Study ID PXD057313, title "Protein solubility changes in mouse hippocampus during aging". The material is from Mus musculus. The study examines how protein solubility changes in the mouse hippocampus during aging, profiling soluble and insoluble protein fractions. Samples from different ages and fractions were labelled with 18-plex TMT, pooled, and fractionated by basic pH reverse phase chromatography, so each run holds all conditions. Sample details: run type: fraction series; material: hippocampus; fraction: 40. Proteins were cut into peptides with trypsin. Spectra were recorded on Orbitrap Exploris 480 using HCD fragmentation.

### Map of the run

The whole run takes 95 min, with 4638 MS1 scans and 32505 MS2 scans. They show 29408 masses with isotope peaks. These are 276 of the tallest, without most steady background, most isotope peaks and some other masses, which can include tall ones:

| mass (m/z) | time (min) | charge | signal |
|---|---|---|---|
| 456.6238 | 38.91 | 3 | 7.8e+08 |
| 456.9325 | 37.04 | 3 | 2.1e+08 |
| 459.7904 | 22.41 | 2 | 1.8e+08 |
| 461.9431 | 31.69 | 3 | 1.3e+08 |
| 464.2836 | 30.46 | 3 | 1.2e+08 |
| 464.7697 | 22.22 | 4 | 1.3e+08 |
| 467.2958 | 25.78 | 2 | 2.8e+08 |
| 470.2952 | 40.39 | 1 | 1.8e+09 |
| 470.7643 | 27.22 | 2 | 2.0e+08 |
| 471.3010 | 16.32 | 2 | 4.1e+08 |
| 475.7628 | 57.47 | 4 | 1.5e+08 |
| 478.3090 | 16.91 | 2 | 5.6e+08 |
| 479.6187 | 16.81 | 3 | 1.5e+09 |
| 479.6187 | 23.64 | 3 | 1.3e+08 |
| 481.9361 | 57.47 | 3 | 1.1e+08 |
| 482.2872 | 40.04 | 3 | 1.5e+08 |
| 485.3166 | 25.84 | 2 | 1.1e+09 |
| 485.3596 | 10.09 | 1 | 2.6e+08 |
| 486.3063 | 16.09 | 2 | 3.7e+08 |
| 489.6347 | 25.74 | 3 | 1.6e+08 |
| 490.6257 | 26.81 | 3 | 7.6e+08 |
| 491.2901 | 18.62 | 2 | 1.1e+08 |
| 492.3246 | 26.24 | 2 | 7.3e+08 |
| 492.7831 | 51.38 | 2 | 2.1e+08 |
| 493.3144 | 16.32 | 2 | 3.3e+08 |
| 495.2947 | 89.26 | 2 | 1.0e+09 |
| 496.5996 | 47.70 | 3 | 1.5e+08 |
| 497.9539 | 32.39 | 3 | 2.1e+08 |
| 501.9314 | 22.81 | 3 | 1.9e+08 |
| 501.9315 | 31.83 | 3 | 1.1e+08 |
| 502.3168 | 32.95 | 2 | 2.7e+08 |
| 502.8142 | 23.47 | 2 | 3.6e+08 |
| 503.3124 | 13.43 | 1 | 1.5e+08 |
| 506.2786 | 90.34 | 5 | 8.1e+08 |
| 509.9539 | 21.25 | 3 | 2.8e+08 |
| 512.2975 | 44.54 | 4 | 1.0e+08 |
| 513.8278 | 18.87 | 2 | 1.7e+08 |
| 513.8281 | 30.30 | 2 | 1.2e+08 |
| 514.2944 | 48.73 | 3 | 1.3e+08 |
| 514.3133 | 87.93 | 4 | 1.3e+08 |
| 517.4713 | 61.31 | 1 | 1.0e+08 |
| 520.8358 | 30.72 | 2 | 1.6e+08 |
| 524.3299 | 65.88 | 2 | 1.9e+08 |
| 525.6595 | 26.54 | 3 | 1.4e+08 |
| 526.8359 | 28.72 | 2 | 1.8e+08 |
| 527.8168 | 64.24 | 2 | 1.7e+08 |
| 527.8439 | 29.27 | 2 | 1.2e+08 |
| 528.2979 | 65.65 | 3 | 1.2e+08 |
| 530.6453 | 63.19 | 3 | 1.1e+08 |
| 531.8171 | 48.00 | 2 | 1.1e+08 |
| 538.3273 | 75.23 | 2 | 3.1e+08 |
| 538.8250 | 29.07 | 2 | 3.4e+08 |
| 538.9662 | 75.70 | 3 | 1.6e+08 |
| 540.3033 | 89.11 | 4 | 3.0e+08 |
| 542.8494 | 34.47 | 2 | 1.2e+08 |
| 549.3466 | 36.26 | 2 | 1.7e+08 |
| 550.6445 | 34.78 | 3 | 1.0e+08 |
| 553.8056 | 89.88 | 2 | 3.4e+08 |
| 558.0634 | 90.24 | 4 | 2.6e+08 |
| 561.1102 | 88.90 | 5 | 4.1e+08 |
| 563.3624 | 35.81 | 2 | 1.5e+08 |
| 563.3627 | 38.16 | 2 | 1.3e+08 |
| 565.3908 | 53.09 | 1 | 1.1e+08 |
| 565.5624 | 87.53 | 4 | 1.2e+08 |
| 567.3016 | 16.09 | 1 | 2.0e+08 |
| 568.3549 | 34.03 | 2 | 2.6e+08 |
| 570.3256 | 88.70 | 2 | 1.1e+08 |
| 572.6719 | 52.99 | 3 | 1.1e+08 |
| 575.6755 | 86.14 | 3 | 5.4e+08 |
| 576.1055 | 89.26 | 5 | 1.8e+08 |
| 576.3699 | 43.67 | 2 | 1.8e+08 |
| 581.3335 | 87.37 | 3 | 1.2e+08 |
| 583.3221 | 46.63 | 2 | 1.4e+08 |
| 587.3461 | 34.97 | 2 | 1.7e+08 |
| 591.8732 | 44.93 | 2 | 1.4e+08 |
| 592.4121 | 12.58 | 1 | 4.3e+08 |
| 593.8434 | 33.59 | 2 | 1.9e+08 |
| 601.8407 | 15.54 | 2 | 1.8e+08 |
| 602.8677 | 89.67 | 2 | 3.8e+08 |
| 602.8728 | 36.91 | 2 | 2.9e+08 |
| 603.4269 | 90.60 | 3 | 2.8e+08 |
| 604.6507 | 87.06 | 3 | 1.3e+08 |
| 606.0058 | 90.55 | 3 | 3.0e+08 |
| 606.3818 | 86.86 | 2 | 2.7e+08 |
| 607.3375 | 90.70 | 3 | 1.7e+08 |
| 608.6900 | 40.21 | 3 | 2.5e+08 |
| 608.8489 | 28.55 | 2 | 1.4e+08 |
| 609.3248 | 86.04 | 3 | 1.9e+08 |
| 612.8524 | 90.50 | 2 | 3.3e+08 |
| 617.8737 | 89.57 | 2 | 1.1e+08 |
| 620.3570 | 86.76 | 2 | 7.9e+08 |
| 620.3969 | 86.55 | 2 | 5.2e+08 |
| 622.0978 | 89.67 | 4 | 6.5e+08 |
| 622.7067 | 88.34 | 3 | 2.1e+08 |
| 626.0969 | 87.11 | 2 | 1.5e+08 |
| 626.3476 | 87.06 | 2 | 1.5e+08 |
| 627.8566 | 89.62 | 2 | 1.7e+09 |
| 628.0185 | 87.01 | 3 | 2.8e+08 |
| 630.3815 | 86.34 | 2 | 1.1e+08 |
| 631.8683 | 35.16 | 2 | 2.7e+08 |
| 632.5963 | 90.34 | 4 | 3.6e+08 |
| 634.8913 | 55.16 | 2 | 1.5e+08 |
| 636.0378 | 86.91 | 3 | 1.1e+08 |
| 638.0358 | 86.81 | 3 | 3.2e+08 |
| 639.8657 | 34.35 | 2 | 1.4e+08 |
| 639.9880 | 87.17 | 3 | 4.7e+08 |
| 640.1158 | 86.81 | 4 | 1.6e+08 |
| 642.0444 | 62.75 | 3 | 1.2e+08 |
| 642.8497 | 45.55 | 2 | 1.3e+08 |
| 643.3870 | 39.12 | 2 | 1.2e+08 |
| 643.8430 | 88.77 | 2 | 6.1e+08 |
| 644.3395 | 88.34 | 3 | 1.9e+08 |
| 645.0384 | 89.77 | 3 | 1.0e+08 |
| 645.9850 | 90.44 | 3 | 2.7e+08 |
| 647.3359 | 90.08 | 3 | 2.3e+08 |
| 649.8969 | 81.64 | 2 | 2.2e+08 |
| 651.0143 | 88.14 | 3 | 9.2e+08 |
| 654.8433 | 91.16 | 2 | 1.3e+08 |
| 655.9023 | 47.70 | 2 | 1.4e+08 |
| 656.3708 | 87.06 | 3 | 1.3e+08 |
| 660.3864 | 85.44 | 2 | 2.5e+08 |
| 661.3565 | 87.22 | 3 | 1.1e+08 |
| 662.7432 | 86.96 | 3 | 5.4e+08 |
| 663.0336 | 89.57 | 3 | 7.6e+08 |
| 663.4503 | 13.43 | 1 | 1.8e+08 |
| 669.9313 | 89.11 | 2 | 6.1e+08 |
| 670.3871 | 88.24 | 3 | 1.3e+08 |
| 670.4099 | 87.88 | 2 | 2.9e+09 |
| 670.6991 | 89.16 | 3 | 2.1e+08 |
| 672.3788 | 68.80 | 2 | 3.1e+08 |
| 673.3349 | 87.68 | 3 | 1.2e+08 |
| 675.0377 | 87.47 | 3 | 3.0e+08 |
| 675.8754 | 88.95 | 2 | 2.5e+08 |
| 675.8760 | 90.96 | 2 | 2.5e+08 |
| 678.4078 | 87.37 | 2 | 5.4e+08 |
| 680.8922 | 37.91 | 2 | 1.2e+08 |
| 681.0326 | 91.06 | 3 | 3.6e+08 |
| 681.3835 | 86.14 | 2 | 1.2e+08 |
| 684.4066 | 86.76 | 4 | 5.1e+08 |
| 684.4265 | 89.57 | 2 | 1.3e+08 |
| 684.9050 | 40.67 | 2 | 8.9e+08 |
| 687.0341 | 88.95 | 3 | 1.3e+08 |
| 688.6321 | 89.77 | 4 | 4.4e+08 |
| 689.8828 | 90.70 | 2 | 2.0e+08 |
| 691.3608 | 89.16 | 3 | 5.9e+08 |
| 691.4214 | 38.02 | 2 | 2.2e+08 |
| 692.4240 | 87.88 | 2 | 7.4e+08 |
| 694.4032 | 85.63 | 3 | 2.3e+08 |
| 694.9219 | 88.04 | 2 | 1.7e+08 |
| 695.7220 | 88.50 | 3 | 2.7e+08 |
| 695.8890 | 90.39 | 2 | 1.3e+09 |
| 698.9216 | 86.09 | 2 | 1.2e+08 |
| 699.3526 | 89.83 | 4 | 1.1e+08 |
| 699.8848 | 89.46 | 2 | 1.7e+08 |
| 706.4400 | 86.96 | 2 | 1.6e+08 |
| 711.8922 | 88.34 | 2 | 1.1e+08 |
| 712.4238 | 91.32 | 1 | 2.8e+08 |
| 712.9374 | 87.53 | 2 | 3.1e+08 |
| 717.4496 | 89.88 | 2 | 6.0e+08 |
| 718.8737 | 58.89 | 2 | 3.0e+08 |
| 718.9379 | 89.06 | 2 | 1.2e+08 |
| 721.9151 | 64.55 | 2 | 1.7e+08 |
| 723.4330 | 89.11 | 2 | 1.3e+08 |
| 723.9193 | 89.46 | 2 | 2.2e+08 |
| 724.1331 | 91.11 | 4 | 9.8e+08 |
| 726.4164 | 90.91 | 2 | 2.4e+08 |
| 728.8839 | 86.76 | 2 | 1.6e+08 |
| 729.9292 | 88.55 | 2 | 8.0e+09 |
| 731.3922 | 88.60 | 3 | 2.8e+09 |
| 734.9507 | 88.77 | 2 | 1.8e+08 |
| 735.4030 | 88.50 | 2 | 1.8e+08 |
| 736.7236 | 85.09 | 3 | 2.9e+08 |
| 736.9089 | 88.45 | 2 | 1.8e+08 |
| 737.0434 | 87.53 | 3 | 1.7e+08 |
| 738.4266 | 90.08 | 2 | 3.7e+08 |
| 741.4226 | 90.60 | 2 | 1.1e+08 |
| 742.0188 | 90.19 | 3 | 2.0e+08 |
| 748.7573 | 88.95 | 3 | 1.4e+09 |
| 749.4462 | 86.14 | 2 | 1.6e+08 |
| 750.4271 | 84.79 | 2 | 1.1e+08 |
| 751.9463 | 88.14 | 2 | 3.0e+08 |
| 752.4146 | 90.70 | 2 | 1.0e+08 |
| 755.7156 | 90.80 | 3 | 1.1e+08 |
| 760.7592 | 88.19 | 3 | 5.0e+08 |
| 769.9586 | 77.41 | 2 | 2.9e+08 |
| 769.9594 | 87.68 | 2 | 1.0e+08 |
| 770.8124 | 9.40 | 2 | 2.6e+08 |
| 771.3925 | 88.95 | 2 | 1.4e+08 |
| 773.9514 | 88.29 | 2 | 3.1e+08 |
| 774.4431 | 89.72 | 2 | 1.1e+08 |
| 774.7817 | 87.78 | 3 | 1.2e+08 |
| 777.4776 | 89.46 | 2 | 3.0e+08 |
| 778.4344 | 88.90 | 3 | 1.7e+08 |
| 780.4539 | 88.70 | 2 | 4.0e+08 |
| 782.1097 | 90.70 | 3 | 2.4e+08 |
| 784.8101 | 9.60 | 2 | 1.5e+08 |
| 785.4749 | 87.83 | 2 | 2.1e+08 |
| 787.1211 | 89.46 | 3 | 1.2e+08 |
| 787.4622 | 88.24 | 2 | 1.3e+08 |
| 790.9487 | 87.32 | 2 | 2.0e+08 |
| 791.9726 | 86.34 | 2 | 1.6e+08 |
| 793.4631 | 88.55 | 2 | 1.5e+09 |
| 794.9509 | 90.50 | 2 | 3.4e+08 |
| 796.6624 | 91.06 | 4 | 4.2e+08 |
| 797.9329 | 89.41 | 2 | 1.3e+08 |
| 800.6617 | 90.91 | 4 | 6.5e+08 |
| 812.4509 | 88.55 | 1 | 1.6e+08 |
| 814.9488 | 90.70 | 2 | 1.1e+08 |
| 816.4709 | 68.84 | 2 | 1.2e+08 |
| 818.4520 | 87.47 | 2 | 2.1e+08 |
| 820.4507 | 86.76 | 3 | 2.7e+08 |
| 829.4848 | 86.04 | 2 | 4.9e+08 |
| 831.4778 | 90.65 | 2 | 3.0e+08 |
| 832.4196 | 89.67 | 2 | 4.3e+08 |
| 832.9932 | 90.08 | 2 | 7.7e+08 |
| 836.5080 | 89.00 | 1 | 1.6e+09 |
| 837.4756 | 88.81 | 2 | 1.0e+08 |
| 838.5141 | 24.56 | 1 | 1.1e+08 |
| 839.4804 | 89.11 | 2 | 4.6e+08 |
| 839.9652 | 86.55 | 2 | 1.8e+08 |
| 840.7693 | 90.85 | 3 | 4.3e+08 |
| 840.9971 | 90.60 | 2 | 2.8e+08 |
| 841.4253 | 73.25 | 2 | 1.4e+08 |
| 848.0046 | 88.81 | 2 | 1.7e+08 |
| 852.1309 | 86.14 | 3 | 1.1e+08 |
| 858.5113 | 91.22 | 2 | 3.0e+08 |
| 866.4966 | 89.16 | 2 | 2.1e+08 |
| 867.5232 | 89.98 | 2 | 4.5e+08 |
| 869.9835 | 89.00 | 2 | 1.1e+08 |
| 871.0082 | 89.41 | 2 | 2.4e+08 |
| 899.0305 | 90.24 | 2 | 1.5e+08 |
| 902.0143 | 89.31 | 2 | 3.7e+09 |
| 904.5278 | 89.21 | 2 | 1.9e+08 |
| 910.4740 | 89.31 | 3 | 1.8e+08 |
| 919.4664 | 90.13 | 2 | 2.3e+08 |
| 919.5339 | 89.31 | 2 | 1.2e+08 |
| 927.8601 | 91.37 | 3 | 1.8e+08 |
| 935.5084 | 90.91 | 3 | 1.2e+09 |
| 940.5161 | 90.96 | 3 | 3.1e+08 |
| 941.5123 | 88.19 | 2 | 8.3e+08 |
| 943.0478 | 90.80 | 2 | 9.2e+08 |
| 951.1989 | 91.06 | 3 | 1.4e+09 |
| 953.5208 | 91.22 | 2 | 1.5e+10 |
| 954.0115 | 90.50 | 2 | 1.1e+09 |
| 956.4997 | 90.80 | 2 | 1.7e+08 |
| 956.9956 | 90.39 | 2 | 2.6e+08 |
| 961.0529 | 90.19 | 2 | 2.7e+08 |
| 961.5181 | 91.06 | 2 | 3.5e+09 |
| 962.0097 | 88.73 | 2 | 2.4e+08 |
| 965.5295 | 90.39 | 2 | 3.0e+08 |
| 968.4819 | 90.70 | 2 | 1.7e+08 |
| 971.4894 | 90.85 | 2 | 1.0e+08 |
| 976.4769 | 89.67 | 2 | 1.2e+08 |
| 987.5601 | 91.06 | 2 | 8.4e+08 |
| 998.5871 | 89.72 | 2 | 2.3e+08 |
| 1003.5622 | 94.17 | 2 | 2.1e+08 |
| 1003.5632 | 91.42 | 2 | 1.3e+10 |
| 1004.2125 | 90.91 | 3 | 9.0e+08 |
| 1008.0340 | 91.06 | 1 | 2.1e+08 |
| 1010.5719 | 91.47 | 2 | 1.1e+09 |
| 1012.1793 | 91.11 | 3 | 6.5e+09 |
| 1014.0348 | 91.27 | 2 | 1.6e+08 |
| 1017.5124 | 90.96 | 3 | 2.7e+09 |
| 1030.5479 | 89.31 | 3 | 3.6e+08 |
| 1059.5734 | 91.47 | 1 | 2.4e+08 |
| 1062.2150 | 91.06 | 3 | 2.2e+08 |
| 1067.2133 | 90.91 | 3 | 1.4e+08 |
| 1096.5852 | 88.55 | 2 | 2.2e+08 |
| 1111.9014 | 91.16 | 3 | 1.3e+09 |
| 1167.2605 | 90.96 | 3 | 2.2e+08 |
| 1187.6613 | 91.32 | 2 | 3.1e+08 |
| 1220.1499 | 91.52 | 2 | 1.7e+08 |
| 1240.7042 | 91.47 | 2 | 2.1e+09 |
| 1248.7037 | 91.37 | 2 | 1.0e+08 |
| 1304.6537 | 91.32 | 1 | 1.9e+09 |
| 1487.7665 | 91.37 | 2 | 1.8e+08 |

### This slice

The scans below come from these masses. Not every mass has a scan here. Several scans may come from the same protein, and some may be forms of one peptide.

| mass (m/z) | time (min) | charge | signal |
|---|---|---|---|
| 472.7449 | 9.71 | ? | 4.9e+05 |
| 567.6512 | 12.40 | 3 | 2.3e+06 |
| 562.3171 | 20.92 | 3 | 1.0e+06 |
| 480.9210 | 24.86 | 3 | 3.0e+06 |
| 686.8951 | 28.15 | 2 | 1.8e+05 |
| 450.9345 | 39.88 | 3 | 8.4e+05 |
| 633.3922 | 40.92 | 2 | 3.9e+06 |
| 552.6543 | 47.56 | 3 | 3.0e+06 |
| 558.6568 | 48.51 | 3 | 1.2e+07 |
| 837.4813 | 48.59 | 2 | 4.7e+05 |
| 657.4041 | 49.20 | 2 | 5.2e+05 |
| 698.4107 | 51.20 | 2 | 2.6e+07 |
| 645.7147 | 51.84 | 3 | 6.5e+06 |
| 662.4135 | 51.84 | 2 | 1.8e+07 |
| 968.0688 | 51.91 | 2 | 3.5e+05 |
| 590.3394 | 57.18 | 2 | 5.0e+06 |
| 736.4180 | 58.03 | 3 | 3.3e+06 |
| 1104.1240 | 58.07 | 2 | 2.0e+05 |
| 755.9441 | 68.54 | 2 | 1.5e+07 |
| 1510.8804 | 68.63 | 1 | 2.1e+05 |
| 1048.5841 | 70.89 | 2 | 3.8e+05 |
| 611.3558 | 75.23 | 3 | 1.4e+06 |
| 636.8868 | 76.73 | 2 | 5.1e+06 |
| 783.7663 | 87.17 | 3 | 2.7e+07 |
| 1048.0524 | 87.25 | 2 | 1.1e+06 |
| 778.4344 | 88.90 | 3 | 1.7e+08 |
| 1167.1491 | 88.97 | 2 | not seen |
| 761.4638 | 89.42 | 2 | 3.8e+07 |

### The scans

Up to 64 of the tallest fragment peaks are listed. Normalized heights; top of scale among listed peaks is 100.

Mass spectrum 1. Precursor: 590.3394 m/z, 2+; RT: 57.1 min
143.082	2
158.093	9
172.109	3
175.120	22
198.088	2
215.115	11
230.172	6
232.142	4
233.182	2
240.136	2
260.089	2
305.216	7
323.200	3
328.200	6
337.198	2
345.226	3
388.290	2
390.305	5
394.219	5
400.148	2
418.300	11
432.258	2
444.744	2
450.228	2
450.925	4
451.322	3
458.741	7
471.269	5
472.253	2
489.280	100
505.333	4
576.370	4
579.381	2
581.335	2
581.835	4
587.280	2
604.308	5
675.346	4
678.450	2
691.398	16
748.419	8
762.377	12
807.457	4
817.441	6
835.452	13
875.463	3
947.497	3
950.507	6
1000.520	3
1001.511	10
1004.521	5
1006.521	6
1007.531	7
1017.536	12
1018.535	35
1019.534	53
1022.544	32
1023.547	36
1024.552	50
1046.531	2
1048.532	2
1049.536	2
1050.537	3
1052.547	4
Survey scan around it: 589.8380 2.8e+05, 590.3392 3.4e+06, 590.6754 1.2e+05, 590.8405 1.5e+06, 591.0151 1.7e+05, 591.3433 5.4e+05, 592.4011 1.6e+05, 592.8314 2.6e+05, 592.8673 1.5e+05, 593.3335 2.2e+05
Top hit: (+304.21)-LSADGSLGR, almost certain
Protein: Ras and Rab interactor 1 (Rin1, Q921Q7)
Identified fragments:
m/z 158.093: y1-NH3
m/z 175.120: y1
m/z 215.115: y2-NH3
m/z 232.142: y2
m/z 260.089: int DGS
m/z 305.216: tag ion
m/z 328.200: y3-NH3
m/z 345.226: y3
m/z 390.305: a1
m/z 418.300: b1
m/z 432.258: y4
m/z 471.269: y5-H2O
m/z 472.253: y5-NH3
m/z 489.280: y5
m/z 505.333: b2
m/z 576.370: b3
m/z 581.335: p-H2O++
m/z 587.280: y6-NH3
m/z 604.308: y6
m/z 675.346: y7
m/z 691.398: b4
m/z 748.419: b5
m/z 762.377: y8
m/z 807.457: a6
m/z 817.441: b6-H2O
m/z 835.452: b6

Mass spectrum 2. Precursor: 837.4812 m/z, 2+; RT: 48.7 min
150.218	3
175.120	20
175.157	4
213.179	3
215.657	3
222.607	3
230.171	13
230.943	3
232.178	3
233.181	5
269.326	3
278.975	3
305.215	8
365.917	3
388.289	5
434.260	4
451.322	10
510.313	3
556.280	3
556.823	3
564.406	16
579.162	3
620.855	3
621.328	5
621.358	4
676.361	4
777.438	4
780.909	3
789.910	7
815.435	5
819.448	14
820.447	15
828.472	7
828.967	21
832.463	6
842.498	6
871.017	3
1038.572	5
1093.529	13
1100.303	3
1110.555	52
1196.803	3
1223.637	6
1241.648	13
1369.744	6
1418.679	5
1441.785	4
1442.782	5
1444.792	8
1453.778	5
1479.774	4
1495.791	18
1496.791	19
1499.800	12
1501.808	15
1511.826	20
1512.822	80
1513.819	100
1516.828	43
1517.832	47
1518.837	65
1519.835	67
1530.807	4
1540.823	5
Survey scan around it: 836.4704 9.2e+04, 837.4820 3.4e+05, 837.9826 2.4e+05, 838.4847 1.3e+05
Top hit: (+304.21)-EQNRYDLK(+304.21), highly likely
Protein: Gamma-adducin (Add3, Q9QYB5)
Identified fragments:
m/z 305.215: tag ion
m/z 434.260: b1
m/z 451.322: y1
m/z 556.823: y6++
m/z 564.406: y2
m/z 620.855: y7++
m/z 621.358: y7++ isotope
m/z 676.361: b3
m/z 815.435: b4-NH3
m/z 828.472: p-H2O++
m/z 828.967: p-NH3++
m/z 832.463: b4
m/z 842.498: y4
m/z 1093.529: b6-NH3
m/z 1110.555: b6
m/z 1223.637: b7

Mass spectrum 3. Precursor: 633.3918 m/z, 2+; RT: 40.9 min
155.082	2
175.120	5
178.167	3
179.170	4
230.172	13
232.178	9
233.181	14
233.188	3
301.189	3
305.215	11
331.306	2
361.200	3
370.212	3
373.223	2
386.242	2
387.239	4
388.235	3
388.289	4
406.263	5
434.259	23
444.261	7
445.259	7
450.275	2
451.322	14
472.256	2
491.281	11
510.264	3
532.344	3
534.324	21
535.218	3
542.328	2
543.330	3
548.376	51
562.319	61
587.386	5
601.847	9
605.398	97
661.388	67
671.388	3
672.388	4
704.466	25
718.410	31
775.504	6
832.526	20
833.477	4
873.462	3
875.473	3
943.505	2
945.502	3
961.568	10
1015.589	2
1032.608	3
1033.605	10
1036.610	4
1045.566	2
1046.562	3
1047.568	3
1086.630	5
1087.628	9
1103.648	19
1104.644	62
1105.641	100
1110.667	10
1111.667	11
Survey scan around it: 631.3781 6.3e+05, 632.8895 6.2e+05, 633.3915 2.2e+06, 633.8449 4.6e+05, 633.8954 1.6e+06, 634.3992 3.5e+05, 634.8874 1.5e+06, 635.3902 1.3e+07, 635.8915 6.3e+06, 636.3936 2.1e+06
Top hit: (+304.21)-EGAVGPK(+304.21), almost certain
Protein: Netrin-G2 (Ntng2, Q8R4F1)
Identified fragments:
m/z 155.082: int GP
m/z 305.215: tag ion
m/z 406.263: a1
m/z 434.259: b1
m/z 451.322: y1
m/z 491.281: b2
m/z 534.324: a3
m/z 548.376: y2
m/z 562.319: b3
m/z 587.386: y3-H2O
m/z 605.398: y3
m/z 661.388: b4
m/z 704.466: y4
m/z 718.410: b5
m/z 775.504: y5
m/z 832.526: y6

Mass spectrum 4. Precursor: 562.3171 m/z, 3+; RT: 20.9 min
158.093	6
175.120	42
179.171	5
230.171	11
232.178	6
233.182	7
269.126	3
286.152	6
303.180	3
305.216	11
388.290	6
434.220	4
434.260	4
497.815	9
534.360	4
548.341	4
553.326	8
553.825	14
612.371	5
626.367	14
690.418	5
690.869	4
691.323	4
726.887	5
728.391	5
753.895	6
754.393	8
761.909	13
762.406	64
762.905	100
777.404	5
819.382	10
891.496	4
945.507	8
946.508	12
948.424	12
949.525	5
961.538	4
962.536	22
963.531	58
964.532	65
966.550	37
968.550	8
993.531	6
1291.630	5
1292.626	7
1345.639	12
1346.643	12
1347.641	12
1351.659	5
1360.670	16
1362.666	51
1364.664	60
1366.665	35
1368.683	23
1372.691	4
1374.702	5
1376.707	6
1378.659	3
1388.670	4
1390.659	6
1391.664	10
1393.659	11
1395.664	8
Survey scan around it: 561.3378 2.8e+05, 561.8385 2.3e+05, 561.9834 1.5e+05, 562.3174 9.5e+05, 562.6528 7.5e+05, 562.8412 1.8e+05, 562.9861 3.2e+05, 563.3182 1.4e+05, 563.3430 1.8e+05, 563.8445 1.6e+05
Top hit: (+304.21)-K(+304.21)EQEQMQR, highly likely
Protein: Neurabin-1 (Ppp1r9a, H3BJD6)
Identified fragments:
m/z 158.093: y1-NH3
m/z 175.120: y1
m/z 286.152: y2-NH3
m/z 303.180: y2
m/z 305.216: tag ion
m/z 434.220: y3
m/z 497.815: b3++
m/z 553.825: b4-NH3++
m/z 626.367: b5++
m/z 691.323: y5
m/z 819.382: y6
m/z 948.424: y7

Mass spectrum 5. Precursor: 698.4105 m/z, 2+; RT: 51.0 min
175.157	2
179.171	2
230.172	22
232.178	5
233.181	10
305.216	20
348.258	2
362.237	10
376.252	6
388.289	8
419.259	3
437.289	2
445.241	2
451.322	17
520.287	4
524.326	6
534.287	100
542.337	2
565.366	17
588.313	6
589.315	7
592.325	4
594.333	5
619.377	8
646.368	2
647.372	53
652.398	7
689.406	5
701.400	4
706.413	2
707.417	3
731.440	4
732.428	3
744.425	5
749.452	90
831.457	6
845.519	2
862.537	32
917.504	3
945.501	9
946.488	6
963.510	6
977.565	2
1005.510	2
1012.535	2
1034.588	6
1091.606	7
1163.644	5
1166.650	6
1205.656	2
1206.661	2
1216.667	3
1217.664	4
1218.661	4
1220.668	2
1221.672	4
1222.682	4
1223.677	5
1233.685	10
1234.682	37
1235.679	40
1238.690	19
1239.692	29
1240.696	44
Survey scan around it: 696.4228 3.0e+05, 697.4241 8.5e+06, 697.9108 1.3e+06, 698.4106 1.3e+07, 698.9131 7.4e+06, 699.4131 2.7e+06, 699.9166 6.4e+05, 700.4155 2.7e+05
Top hit: (+304.21)-GGDLPSNK(+304.21), almost certain
Protein: Neurofascin (Nfasc, A0A087WPX3)
Identified fragments:
m/z 305.216: tag ion
m/z 362.237: b1
m/z 419.259: b2
m/z 451.322: y1
m/z 534.287: b3
m/z 565.366: y2
m/z 619.377: a4
m/z 647.372: b4
m/z 652.398: y3
m/z 689.406: p-H2O++
m/z 731.440: y4-H2O
m/z 732.428: y4-NH3
m/z 744.425: b5
m/z 749.452: y4
m/z 831.457: b6
m/z 862.537: y5
m/z 917.504: a7
m/z 945.501: b7
m/z 977.565: y6
m/z 1034.588: y7

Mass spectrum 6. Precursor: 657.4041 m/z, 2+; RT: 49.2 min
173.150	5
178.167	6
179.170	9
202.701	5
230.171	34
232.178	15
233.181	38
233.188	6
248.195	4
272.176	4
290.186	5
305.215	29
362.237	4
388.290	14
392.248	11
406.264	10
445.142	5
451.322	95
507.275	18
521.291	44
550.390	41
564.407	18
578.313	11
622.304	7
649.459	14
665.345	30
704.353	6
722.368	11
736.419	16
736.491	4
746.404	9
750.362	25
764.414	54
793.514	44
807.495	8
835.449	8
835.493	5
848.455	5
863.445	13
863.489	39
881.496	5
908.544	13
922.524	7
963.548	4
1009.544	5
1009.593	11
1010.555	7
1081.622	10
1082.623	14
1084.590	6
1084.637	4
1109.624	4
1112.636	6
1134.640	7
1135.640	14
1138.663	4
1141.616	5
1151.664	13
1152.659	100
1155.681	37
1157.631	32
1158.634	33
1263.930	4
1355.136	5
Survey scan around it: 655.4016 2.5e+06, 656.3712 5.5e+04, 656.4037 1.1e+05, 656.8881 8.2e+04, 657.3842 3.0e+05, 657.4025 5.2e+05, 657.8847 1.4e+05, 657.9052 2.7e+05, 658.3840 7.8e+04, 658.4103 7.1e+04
Top hit: (+304.21)-TDGSVVK(+304.21), almost certain
Protein: Neurabin-1 (Ppp1r9a, H3BJD6)
Identified fragments:
m/z 305.215: tag ion
m/z 406.264: b1
m/z 451.322: y1
m/z 521.291: b2
m/z 550.390: y2
m/z 578.313: b3
m/z 649.459: y3
m/z 665.345: b4
m/z 736.419: a5
m/z 736.491: y4
m/z 746.404: b5-H2O
m/z 764.414: b5
m/z 793.514: y5
m/z 835.493: a6
m/z 863.489: b6
m/z 908.544: y6

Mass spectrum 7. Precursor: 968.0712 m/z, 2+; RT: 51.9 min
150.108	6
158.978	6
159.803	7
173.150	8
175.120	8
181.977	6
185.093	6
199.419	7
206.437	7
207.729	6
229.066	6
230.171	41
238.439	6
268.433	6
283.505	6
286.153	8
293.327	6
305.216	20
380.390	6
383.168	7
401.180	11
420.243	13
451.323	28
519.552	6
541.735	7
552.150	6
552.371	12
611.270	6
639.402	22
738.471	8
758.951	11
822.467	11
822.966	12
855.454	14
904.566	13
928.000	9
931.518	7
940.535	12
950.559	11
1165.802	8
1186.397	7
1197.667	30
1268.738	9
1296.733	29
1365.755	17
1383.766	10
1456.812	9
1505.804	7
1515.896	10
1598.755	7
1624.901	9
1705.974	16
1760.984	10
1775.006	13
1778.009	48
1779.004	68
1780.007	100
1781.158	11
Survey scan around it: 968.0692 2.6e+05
Top hit: (+304.21)-DK(+304.21)DTEVSTK(+304.21), almost certain
Protein: Reticulon-1 (Rtn1, Q8K0T0)
Identified fragments:
m/z 305.216: tag ion
m/z 420.243: b1
m/z 451.323: y1
m/z 552.371: y2
m/z 639.402: y3
m/z 738.471: y4
m/z 1197.667: b5
m/z 1268.738: a6
m/z 1296.733: b6
m/z 1365.755: b7-H2O
m/z 1383.766: b7
m/z 1515.896: y8

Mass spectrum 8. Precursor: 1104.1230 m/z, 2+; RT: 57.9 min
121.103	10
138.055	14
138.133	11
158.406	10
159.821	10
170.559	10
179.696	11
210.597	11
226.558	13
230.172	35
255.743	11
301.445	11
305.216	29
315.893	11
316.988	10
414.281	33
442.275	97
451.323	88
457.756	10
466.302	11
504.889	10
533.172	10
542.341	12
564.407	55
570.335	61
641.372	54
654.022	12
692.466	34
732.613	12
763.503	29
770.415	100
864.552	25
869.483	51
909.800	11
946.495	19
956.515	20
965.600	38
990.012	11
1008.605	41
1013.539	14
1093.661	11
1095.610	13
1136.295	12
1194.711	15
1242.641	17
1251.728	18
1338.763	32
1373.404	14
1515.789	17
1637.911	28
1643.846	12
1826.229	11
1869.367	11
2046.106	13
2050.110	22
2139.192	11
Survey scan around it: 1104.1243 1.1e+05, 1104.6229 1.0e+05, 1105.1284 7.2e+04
Top hit: (+304.21)-HQAEVSGTQTTAQLK(+304.21), almost certain
Protein: Neuronal cell adhesion molecule (Nrcam, Q810U4)
Identified fragments:
m/z 305.216: tag ion
m/z 414.281: a1
m/z 442.275: b1
m/z 451.323: y1
m/z 542.341: a2
m/z 564.407: y2
m/z 570.335: b2
m/z 641.372: b3
m/z 692.466: y3
m/z 763.503: y4
m/z 770.415: b4
m/z 864.552: y5
m/z 869.483: b5
m/z 956.515: b6
m/z 965.600: y6
m/z 1013.539: b7
m/z 1093.661: y7
m/z 1095.610: p-NH3++
m/z 1194.711: y8
m/z 1242.641: b9
m/z 1251.728: y9
m/z 1338.763: y10
m/z 1515.789: b12
m/z 1637.911: y13
m/z 1643.846: b13

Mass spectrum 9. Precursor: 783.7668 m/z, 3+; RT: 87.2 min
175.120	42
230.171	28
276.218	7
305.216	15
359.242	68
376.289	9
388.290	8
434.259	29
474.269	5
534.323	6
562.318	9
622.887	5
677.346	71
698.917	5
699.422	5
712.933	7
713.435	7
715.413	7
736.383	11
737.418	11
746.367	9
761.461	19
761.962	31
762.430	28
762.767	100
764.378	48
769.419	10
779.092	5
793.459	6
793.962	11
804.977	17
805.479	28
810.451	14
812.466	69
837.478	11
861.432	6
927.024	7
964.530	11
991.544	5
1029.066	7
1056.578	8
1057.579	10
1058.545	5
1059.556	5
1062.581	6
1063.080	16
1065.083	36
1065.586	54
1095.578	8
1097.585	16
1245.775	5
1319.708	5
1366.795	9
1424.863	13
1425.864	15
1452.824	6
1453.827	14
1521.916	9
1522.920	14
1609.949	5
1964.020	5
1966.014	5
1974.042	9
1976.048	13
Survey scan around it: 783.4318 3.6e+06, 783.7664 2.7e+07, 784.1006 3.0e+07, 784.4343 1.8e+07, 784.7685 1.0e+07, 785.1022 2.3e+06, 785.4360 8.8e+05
Top hit: (+304.21)-EQDSPPM(+15.99)K(+304.21)PGALDAIR, almost certain
Protein: Reticulon-1 (Rtn1, Q8K0T0)
Identified fragments:
m/z 175.120: y1
m/z 305.216: tag ion
m/z 359.242: y3
m/z 434.259: b1
m/z 474.269: y4
m/z 534.323: a2
m/z 562.318: b2
m/z 622.887: y9++
m/z 677.346: b3
m/z 715.413: y7
m/z 736.383: a4
m/z 746.367: b4-H2O
m/z 761.461: y12-CH4SO++
m/z 761.962: y12-CH4SO++ isotope
m/z 762.430: p-CH4SO+++
m/z 764.378: b4
m/z 769.419: b8++
m/z 793.459: y12++
m/z 793.962: y12++ isotope
m/z 812.466: y8
m/z 861.432: b5
m/z 1424.863: y11-CH4SO
m/z 1425.864: y11-CH4SO isotope
m/z 1521.916: y12-CH4SO
m/z 1522.920: y12-CH4SO isotope

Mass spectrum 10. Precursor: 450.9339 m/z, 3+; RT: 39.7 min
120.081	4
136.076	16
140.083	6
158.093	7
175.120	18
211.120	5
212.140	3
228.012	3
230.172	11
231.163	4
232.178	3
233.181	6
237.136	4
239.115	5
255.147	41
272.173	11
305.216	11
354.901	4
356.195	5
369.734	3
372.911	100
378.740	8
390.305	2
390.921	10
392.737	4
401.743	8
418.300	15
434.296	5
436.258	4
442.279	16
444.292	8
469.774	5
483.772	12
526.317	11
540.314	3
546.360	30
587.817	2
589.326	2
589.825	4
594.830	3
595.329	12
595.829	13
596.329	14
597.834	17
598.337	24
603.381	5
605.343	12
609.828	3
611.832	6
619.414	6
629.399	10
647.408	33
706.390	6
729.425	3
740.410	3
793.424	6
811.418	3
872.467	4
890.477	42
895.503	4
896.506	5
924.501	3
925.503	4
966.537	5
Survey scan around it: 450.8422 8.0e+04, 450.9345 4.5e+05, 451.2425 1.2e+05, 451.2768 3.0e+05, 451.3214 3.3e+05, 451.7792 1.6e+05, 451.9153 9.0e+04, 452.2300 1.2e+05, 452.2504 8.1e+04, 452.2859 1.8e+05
Top hit: (+304.21)-RPSTYGIPR, almost certain
Protein: General transcription factor II-I (Gtf2i, Q9ESZ8)
Identified fragments:
m/z 136.076: imm(Y)
m/z 158.093: y1-NH3
m/z 175.120: y1
m/z 231.163: b1++
m/z 255.147: y2-NH3
m/z 272.173: y2
m/z 305.216: tag ion
m/z 442.279: y4
m/z 483.772: b6++
m/z 540.314: b7++
m/z 605.343: y5
m/z 706.390: y6
m/z 729.425: b4-NH3
m/z 793.424: y7
m/z 872.467: y8-H2O
m/z 890.477: y8
m/z 966.537: b6

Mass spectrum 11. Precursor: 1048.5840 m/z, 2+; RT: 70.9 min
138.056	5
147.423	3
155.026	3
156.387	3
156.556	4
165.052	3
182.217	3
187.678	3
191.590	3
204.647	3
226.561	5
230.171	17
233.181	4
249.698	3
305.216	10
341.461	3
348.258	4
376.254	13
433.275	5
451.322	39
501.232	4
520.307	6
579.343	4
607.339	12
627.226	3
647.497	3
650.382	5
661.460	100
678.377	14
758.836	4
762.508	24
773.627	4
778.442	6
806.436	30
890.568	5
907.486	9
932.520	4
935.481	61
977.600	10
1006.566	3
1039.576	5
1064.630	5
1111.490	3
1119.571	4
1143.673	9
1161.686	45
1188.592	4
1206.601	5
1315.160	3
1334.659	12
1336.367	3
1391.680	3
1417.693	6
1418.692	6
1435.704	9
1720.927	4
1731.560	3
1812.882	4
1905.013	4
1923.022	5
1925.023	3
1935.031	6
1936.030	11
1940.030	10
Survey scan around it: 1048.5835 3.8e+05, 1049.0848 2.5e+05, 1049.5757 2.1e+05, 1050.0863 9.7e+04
Top hit: (+304.21)-AGSSAQEPSSQTPLK(+304.21), almost certain
Protein: C-Jun-amino-terminal kinase-interacting protein 4 (Spag9, Q58A65)
Identified fragments:
m/z 305.216: tag ion
m/z 348.258: a1
m/z 376.254: b1
m/z 433.275: b2
m/z 451.322: y1
m/z 501.232: int PSSQT
m/z 520.307: b3
m/z 579.343: a4
m/z 607.339: b4
m/z 650.382: a5
m/z 661.460: y3
m/z 678.377: b5
m/z 762.508: y4
m/z 778.442: a6
m/z 806.436: b6
m/z 890.568: y5
m/z 907.486: a7
m/z 935.481: b7
m/z 977.600: y6
m/z 1039.576: p-H2O++
m/z 1064.630: y7
m/z 1119.571: b9
m/z 1143.673: y8-H2O
m/z 1161.686: y8
m/z 1188.592: b10-H2O
m/z 1206.601: b10
m/z 1334.659: b11
m/z 1417.693: b12-H2O
m/z 1418.692: b12-H2O isotope
m/z 1435.704: b12

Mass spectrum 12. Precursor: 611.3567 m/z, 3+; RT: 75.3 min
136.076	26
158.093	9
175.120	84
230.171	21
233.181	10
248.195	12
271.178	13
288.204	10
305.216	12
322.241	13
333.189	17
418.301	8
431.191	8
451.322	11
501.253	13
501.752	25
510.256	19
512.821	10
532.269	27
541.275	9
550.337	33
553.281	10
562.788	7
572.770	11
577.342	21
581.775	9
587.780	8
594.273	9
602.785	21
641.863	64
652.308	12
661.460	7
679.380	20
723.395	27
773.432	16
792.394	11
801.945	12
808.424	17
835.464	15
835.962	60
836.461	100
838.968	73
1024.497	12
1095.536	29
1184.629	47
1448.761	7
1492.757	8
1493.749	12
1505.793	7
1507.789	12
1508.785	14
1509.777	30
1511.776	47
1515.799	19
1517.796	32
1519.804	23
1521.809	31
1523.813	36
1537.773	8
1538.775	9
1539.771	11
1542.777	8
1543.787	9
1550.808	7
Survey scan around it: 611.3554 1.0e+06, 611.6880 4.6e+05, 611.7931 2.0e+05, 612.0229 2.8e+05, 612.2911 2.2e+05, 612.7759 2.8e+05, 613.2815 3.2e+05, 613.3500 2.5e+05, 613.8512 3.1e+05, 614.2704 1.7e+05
Top hit: (+304.21)-K(+304.21)ASEEEYVIR, almost certain
Protein: Rho guanine nucleotide exchange factor 6 (Arhgef6, Q8K4I3)
Identified fragments:
m/z 136.076: imm(Y)
m/z 158.093: y1-NH3
m/z 175.120: y1
m/z 271.178: y2-NH3
m/z 288.204: y2
m/z 305.216: tag ion
m/z 512.821: b4++
m/z 550.337: y4
m/z 577.342: b5++
m/z 641.863: b6++
m/z 679.380: y5
m/z 723.395: b7++
m/z 808.424: y6
m/z 1024.497: y8
m/z 1095.536: y9

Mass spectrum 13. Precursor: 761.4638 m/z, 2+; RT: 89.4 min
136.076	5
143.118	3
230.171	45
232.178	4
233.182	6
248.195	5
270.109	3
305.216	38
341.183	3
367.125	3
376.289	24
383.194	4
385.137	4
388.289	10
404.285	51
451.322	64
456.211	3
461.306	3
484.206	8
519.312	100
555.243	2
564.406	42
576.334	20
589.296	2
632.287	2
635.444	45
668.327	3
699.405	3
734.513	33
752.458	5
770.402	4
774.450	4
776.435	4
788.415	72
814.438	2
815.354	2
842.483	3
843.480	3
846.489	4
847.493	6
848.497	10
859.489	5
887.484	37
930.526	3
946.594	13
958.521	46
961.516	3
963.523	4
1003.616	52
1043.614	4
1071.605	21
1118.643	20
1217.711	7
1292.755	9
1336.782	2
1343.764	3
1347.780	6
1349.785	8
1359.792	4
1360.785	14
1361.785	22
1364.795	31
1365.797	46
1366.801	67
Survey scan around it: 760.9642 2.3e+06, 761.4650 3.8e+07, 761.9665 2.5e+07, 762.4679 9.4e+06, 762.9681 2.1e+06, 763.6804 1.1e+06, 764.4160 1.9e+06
Top hit: (+304.21)-VDGPDVALK(+304.21), almost certain
Protein: Protein transport protein Sec31A (Sec31a, Q3UPL0)
Identified fragments:
m/z 270.109: int DGP
m/z 305.216: tag ion
m/z 376.289: a1
m/z 383.194: int PDVA
m/z 385.137: int DGPD
m/z 404.285: b1
m/z 451.322: y1
m/z 519.312: b2
m/z 564.406: y2
m/z 576.334: b3
m/z 635.444: y3
m/z 734.513: y4
m/z 752.458: p-H2O++
m/z 770.402: b5-H2O
m/z 788.415: b5
m/z 859.489: a6
m/z 887.484: b6
m/z 930.526: a7
m/z 946.594: y6
m/z 958.521: b7
m/z 1003.616: y7
m/z 1043.614: a8
m/z 1071.605: b8
m/z 1118.643: y8

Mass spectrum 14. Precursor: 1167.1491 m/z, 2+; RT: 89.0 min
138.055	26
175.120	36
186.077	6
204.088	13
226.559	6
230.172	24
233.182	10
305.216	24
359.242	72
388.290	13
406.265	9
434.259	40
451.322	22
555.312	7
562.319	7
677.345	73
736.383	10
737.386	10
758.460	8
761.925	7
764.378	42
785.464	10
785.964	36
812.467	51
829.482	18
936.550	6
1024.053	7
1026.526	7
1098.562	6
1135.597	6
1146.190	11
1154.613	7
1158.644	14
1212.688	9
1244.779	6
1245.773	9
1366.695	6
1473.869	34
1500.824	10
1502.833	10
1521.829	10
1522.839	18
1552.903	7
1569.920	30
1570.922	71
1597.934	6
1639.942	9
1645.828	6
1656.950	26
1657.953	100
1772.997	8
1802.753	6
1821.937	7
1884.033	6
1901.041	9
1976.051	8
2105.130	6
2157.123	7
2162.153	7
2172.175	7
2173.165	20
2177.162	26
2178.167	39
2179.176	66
Against scan 9, this peptide measures about 15.99 Da lighter. Recurring here: scan 9's b1, b2, b3, b4, y1, y3 and y8. Moved by the same mass, divided by the ion's charge: scan 9's y12++ to 785.464.
Top hit: (+304.21)-EQDSPPMK(+304.21)PGALDAIR, almost certain
Protein: Reticulon-1 (Rtn1, Q8K0T0)
Identified fragments:
m/z 175.120: y1
m/z 305.216: tag ion
m/z 359.242: y3
m/z 406.265: a1
m/z 434.259: b1
m/z 562.319: b2
m/z 677.345: b3
m/z 736.383: a4
m/z 758.460: int PPMK(+304.21)
m/z 764.378: b4
m/z 785.464: y12++
m/z 812.467: y8
m/z 1158.644: p-NH3++
m/z 1244.779: y9
m/z 1245.773: y9 isotope
m/z 1521.829: b8
m/z 1522.839: b8 isotope
m/z 1552.903: y12-NH3
m/z 1569.920: y12
m/z 1656.950: y13

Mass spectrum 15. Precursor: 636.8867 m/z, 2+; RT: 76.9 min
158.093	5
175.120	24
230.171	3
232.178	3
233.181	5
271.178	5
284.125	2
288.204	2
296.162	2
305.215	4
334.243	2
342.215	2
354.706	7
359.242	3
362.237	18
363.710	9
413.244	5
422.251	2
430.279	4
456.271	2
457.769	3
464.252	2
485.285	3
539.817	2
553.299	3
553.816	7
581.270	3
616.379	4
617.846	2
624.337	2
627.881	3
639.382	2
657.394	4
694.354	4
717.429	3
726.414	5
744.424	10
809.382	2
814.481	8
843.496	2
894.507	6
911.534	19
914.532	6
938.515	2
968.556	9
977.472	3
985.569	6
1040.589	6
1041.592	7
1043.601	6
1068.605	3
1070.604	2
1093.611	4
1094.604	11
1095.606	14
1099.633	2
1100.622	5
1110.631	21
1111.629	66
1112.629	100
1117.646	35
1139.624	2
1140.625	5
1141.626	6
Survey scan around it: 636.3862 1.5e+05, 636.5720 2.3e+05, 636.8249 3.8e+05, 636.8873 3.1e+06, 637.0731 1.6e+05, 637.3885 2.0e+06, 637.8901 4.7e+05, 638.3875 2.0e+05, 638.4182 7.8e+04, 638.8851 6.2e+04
Top hit: (+304.21)-GPPTSVAALR, almost certain
Protein: Breakpoint cluster region protein (Bcr, Q6PAJ1)
Identified fragments:
m/z 158.093: y1-NH3
m/z 175.120: y1
m/z 271.178: y2-NH3
m/z 288.204: y2
m/z 296.162: int PPT
m/z 305.215: tag ion
m/z 334.243: a1
m/z 342.215: y3-NH3
m/z 359.242: y3
m/z 362.237: b1
m/z 430.279: y4
m/z 456.271: y9++
m/z 553.299: int PPTSVA
m/z 616.379: y6
m/z 627.881: p-H2O++
m/z 639.382: b4-H2O
m/z 657.394: b4
m/z 717.429: y7
m/z 726.414: b5-H2O
m/z 744.424: b5
m/z 814.481: y8
m/z 843.496: b6
m/z 894.507: y9-NH3
m/z 911.534: y9
m/z 914.532: b7
m/z 985.569: b8

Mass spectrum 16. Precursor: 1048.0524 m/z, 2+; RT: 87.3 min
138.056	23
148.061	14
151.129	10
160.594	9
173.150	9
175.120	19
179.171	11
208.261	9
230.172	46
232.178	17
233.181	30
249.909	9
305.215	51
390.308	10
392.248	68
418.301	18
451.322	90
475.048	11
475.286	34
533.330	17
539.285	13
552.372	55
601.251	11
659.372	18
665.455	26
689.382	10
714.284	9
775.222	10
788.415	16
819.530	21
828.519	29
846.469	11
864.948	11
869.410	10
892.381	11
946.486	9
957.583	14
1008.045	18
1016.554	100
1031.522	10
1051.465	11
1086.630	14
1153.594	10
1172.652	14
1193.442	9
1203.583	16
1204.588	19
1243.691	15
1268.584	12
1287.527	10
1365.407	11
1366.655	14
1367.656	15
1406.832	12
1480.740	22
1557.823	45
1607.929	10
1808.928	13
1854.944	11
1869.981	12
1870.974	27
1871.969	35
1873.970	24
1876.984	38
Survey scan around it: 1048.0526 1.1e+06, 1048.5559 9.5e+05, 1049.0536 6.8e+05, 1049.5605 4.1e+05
Top hit: (+304.21)-SM(+15.99)PSEASEQYLTK(+304.21), almost certain
Protein: Neuronal cell adhesion molecule (Nrcam, Q810U4)
Identified fragments:
m/z 305.215: tag ion
m/z 392.248: b1
m/z 451.322: y1
m/z 475.286: b2-CH4SO
m/z 539.285: b2
m/z 552.372: y2
m/z 601.251: int PSEASE
m/z 659.372: b4-CH4SO
m/z 665.455: y3
m/z 788.415: b5-CH4SO
m/z 828.519: y4
m/z 946.486: b7-CH4SO
m/z 1172.652: y7
m/z 1203.583: b9-CH4SO
m/z 1204.588: b9-CH4SO isotope
m/z 1243.691: y8
m/z 1366.655: b10-CH4SO
m/z 1367.656: b10-CH4SO isotope

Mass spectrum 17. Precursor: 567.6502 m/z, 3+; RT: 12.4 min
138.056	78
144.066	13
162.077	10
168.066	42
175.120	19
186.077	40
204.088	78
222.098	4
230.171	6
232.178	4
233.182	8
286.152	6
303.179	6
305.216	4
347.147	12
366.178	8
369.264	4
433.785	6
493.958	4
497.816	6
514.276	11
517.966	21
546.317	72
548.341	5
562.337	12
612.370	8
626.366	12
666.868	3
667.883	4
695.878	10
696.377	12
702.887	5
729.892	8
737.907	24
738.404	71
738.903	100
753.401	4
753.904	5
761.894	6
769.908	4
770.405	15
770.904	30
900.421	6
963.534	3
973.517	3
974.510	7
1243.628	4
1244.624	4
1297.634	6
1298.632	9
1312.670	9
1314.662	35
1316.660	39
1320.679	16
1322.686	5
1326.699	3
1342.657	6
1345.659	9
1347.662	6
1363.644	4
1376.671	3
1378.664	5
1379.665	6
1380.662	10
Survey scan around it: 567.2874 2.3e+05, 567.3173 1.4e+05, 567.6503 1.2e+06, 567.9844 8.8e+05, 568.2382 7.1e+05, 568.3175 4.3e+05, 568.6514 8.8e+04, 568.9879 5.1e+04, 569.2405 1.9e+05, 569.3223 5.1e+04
Against scan 4, the neutral mass is about 16.00 Da heavier. The peaks in common include scan 4's b3++, b5++, y1 and y2.
Top hit: (+304.21)-K(+304.21)EQEQM(+15.99)QR, highly likely
Protein: Neurabin-1 (Ppp1r9a, H3BJD6)
Identified fragments:
m/z 175.120: y1
m/z 286.152: y2-NH3
m/z 303.179: y2
m/z 305.216: tag ion
m/z 369.264: b1++
m/z 433.785: b2++
m/z 497.816: b3++
m/z 514.276: y4-CH4SO
m/z 546.317: p-CH4SO+++
m/z 562.337: b4++
m/z 626.366: b5++
m/z 900.421: y7-CH4SO

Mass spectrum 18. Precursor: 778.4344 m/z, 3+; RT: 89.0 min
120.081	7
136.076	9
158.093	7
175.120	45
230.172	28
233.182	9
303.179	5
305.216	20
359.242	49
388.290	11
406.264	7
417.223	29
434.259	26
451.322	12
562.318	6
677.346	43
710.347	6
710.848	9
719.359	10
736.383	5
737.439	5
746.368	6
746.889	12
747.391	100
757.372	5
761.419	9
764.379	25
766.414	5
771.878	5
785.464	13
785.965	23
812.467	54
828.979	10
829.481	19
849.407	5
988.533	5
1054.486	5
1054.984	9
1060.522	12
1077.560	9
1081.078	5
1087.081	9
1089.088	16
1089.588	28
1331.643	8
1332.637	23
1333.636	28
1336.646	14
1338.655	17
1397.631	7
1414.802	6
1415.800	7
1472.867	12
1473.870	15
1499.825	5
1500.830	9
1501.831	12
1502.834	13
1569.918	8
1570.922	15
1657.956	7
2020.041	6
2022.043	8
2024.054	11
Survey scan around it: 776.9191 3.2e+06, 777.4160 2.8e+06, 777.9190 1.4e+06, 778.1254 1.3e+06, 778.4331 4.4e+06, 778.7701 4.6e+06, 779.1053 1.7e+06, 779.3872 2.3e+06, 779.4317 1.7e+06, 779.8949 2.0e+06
The same neutral mass as scan 14, at another charge and at about the same time. The peaks in common include that scan's b2, b3, b4, y1, y3, y8, y12 and y12++.
Top hit: (+304.21)-EQDSPPMK(+304.21)PGALDAIR, almost certain
Protein: Reticulon-1 (Rtn1, Q8K0T0)
Identified fragments:
m/z 158.093: y1-NH3
m/z 175.120: y1
m/z 305.216: tag ion
m/z 359.242: y3
m/z 406.264: a1
m/z 434.259: b1
m/z 562.318: b2
m/z 677.346: b3
m/z 736.383: a4
m/z 746.368: b4-H2O
m/z 761.419: b8++
m/z 764.379: b4
m/z 785.464: y12++
m/z 785.965: y12++ isotope
m/z 812.467: y8
m/z 828.979: y13++
m/z 829.481: y13++ isotope
m/z 1472.867: y11
m/z 1473.870: y11 isotope
m/z 1569.918: y12

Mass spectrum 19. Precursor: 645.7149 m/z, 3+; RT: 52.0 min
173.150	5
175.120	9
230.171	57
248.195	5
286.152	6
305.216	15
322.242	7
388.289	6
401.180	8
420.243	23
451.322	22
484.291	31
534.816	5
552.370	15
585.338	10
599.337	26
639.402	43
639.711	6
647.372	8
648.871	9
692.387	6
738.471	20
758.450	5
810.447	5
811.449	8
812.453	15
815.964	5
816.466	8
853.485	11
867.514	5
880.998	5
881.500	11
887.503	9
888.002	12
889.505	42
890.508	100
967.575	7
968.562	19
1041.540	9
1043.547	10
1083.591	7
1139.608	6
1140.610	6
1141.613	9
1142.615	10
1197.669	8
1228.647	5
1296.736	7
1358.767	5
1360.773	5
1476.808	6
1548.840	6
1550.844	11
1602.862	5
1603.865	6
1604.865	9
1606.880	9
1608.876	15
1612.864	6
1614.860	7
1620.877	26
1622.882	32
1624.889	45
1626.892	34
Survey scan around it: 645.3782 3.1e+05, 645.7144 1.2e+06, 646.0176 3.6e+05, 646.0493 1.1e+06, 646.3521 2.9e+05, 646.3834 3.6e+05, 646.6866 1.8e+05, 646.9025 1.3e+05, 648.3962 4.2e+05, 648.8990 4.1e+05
Same neutral mass as scan 7, in a different charge state and at about the same time. Recurring here: that scan's b1, b5, b6, y1, y2, y3 and y4.
Top hit: (+304.21)-DK(+304.21)DTEVSTK(+304.21), almost certain
Protein: Reticulon-1 (Rtn1, Q8K0T0)
Identified fragments:
m/z 305.216: tag ion
m/z 420.243: b1
m/z 451.322: y1
m/z 484.291: b3++
m/z 534.816: b4++
m/z 552.370: y2
m/z 599.337: b5++
m/z 639.402: y3
m/z 639.711: p-H2O+++
m/z 648.871: b6++
m/z 692.387: b7++
m/z 738.471: y4
m/z 758.450: y8++
m/z 867.514: y5
m/z 967.575: b3
m/z 968.562: y6
m/z 1083.591: y7
m/z 1197.669: b5
m/z 1296.736: b6

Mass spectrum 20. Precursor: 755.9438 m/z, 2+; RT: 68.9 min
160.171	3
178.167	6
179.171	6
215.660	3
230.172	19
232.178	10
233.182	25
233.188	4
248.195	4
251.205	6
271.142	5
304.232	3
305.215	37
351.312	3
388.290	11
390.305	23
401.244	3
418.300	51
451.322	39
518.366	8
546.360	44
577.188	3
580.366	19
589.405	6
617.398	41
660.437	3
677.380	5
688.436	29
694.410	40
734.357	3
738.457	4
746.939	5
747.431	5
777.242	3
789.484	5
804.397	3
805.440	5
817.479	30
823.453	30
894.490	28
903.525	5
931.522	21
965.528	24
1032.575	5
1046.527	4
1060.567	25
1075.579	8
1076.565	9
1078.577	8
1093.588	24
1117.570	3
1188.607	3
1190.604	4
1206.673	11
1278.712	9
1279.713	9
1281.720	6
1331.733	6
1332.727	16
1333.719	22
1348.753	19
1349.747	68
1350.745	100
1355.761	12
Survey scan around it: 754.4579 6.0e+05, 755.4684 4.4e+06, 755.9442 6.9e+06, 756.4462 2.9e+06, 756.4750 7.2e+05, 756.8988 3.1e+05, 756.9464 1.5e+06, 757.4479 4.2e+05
Top hit: (+304.21)-LQAAENEK(+304.21), almost certain
Protein: Neurabin-1 (Ppp1r9a, H3BJD6)
Identified fragments:
m/z 271.142: int QAA
m/z 305.215: tag ion
m/z 390.305: a1
m/z 418.300: b1
m/z 451.322: y1
m/z 518.366: a2
m/z 546.360: b2
m/z 580.366: y2
m/z 589.405: a3
m/z 617.398: b3
m/z 660.437: a4
m/z 677.380: y3-NH3
m/z 688.436: b4
m/z 694.410: y3
m/z 746.939: p-H2O++
m/z 747.431: p-NH3++
m/z 789.484: a5
m/z 805.440: y4-H2O
m/z 817.479: b5
m/z 823.453: y4
m/z 894.490: y5
m/z 903.525: a6
m/z 931.522: b6
m/z 965.528: y6
m/z 1032.575: a7
m/z 1060.567: b7
m/z 1075.579: y7-H2O
m/z 1076.565: y7-NH3
m/z 1093.588: y7

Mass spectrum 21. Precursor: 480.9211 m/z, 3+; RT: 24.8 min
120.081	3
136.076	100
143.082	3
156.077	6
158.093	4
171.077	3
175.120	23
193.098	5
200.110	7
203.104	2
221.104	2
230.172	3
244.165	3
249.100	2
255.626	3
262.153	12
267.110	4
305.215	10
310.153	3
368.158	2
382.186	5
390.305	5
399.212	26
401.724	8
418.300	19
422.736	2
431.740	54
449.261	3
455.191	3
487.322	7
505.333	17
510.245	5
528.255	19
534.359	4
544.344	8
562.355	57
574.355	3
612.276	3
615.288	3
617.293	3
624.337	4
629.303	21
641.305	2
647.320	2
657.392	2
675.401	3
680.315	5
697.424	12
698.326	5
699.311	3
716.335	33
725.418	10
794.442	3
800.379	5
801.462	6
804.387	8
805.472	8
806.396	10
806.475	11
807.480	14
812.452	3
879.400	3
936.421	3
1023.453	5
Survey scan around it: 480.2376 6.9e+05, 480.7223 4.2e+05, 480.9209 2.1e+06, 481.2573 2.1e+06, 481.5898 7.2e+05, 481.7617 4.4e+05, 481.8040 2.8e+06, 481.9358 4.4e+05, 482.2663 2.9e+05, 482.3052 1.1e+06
Top hit: (+304.21)-LSGYSTEHSR, almost certain
Protein: Early estrogen-induced gene 1 protein (Eeig1, Q78T81)
Identified fragments:
m/z 136.076: imm(Y)
m/z 158.093: y1-NH3
m/z 175.120: y1
m/z 200.110: y3++
m/z 249.100: int EH-H2O
m/z 255.626: y4-H2O++
m/z 262.153: y2
m/z 267.110: int EH
m/z 305.215: tag ion
m/z 368.158: int TEH
m/z 382.186: y3-NH3
m/z 390.305: a1
m/z 399.212: y3
m/z 418.300: b1
m/z 455.191: int STEH
m/z 487.322: b2-H2O
m/z 505.333: b2
m/z 510.245: y4-H2O
m/z 528.255: y4
m/z 534.359: a3
m/z 544.344: b3-H2O
m/z 562.355: b3
m/z 612.276: y5-NH3
m/z 629.303: y5
m/z 697.424: a4
m/z 698.326: y6-H2O
m/z 699.311: y6-NH3
m/z 716.335: y6
m/z 725.418: b4
m/z 794.442: b5-H2O
m/z 812.452: b5
m/z 879.400: y7
m/z 936.421: y8
m/z 1023.453: y9

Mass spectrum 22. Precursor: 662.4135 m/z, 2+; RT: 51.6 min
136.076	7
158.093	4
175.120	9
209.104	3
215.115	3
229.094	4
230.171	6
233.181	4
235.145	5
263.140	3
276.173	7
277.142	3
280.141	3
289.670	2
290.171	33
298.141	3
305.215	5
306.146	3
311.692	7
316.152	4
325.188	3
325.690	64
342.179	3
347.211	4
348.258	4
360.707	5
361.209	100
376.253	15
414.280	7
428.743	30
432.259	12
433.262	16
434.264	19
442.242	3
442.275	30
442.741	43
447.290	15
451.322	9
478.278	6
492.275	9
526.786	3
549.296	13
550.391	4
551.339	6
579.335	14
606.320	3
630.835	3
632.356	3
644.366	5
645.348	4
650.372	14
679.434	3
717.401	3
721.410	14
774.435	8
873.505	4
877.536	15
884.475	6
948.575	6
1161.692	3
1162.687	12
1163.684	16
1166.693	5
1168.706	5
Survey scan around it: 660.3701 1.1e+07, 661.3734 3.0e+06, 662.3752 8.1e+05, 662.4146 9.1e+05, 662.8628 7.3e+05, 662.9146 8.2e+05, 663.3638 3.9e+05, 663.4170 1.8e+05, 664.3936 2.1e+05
Top hit: (+304.21)-AAPTEVK(+304.21), highly likely
Protein: Neurofascin (Nfasc, A0A087WPX3)
Identified fragments:
m/z 305.215: tag ion
m/z 348.258: a1
m/z 376.253: b1
m/z 447.290: b2
m/z 451.322: y1
m/z 550.391: y2
m/z 679.434: y3
m/z 774.435: b5
m/z 873.505: b6
m/z 877.536: y5
m/z 948.575: y6

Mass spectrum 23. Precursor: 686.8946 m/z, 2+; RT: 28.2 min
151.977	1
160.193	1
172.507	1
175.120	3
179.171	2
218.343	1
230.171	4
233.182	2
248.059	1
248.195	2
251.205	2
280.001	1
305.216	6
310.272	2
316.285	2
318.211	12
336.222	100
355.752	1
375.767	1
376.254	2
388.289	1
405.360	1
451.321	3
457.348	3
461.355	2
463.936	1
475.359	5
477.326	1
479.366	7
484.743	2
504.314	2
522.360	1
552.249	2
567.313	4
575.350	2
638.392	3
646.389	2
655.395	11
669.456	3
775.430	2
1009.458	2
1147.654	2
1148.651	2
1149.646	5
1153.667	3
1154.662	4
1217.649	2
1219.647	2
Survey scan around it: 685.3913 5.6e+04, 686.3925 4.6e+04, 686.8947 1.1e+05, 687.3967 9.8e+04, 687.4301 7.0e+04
Top hit: (+304.21)-AQAAEM(+15.99)K(+304.21), highly likely
Protein: Ryanodine receptor 3 (Ryr3, A2AGL3) (or a close relative)
Identified fragments:
m/z 305.216: tag ion
m/z 376.254: b1
m/z 451.321: y1
m/z 504.314: b2
m/z 575.350: b3
m/z 646.389: b4
m/z 775.430: b5

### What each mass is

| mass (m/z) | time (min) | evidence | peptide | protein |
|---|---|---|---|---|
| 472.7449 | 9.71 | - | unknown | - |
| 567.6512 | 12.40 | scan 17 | (+304.21)-K(+304.21)EQEQM(+15.99)QR | Ppp1r9a |
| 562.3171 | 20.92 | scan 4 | (+304.21)-K(+304.21)EQEQMQR | Ppp1r9a |
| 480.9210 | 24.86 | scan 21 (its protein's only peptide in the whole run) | (+304.21)-LSGYSTEHSR | Eeig1 (rests on one peptide) |
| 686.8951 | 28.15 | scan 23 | (+304.21)-AQAAEM(+15.99)K(+304.21) | Ryr3 (or a close relative) |
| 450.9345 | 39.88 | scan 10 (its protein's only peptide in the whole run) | (+304.21)-RPSTYGIPR | Gtf2i (rests on one peptide) |
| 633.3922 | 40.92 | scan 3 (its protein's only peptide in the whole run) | (+304.21)-EGAVGPK(+304.21) | Ntng2 (rests on one peptide) |
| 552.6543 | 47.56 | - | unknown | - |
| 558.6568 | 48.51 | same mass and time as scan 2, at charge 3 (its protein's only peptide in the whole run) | (+304.21)-EQNRYDLK(+304.21) | Add3 (rests on one peptide) |
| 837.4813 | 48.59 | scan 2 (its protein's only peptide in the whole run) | (+304.21)-EQNRYDLK(+304.21) | Add3 (rests on one peptide) |
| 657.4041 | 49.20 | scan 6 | (+304.21)-TDGSVVK(+304.21) | Ppp1r9a |
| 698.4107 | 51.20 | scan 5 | (+304.21)-GGDLPSNK(+304.21) | Nfasc |
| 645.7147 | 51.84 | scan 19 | (+304.21)-DK(+304.21)DTEVSTK(+304.21) | Rtn1 |
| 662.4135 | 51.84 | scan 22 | (+304.21)-AAPTEVK(+304.21) | Nfasc |
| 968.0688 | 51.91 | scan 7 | (+304.21)-DK(+304.21)DTEVSTK(+304.21) | Rtn1 |
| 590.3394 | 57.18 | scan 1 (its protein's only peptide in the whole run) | (+304.21)-LSADGSLGR | Rin1 (rests on one peptide) |
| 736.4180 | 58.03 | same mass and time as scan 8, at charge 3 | (+304.21)-HQAEVSGTQTTAQLK(+304.21) | Nrcam |
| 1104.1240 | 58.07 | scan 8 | (+304.21)-HQAEVSGTQTTAQLK(+304.21) | Nrcam |
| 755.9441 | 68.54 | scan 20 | (+304.21)-LQAAENEK(+304.21) | Ppp1r9a |
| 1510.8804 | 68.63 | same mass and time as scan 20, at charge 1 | (+304.21)-LQAAENEK(+304.21) | Ppp1r9a |
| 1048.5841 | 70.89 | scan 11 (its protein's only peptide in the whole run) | (+304.21)-AGSSAQEPSSQTPLK(+304.21) | Spag9 (rests on one peptide) |
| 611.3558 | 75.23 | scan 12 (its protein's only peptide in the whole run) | (+304.21)-K(+304.21)ASEEEYVIR | Arhgef6 (rests on one peptide) |
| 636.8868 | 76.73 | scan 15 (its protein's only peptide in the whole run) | (+304.21)-GPPTSVAALR | Bcr (rests on one peptide) |
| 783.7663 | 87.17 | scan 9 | (+304.21)-EQDSPPM(+15.99)K(+304.21)PGALDAIR | Rtn1 |
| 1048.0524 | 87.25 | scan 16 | (+304.21)-SM(+15.99)PSEASEQYLTK(+304.21) | Nrcam |
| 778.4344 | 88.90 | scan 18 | (+304.21)-EQDSPPMK(+304.21)PGALDAIR | Rtn1 |
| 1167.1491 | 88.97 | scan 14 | (+304.21)-EQDSPPMK(+304.21)PGALDAIR | Rtn1 |
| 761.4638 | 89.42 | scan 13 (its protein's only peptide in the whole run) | (+304.21)-VDGPDVALK(+304.21) | Sec31a (rests on one peptide) |

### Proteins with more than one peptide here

- Scans 4, 6, 17 and 20: 3 peptides of Neurabin-1 (Ppp1r9a, H3BJD6). These scans cover residues 109-115, 702-709 and 1270-1277 of its 1292 residues.
- Scans 5 and 22: 2 peptides of Neurofascin (Nfasc, A0A087WPX3). These scans cover residues 284-291 and 827-833 of its 1347 residues.
- Scans 7, 9, 14, 18 and 19: 2 peptides of Reticulon-1 (Rtn1, Q8K0T0). These scans cover residues 224-232 and 484-499 of its 780 residues.
- Scans 8 and 16: 2 peptides of Neuronal cell adhesion molecule (Nrcam, Q810U4). These scans cover residues 690-704 and 724-736 of its 1256 residues.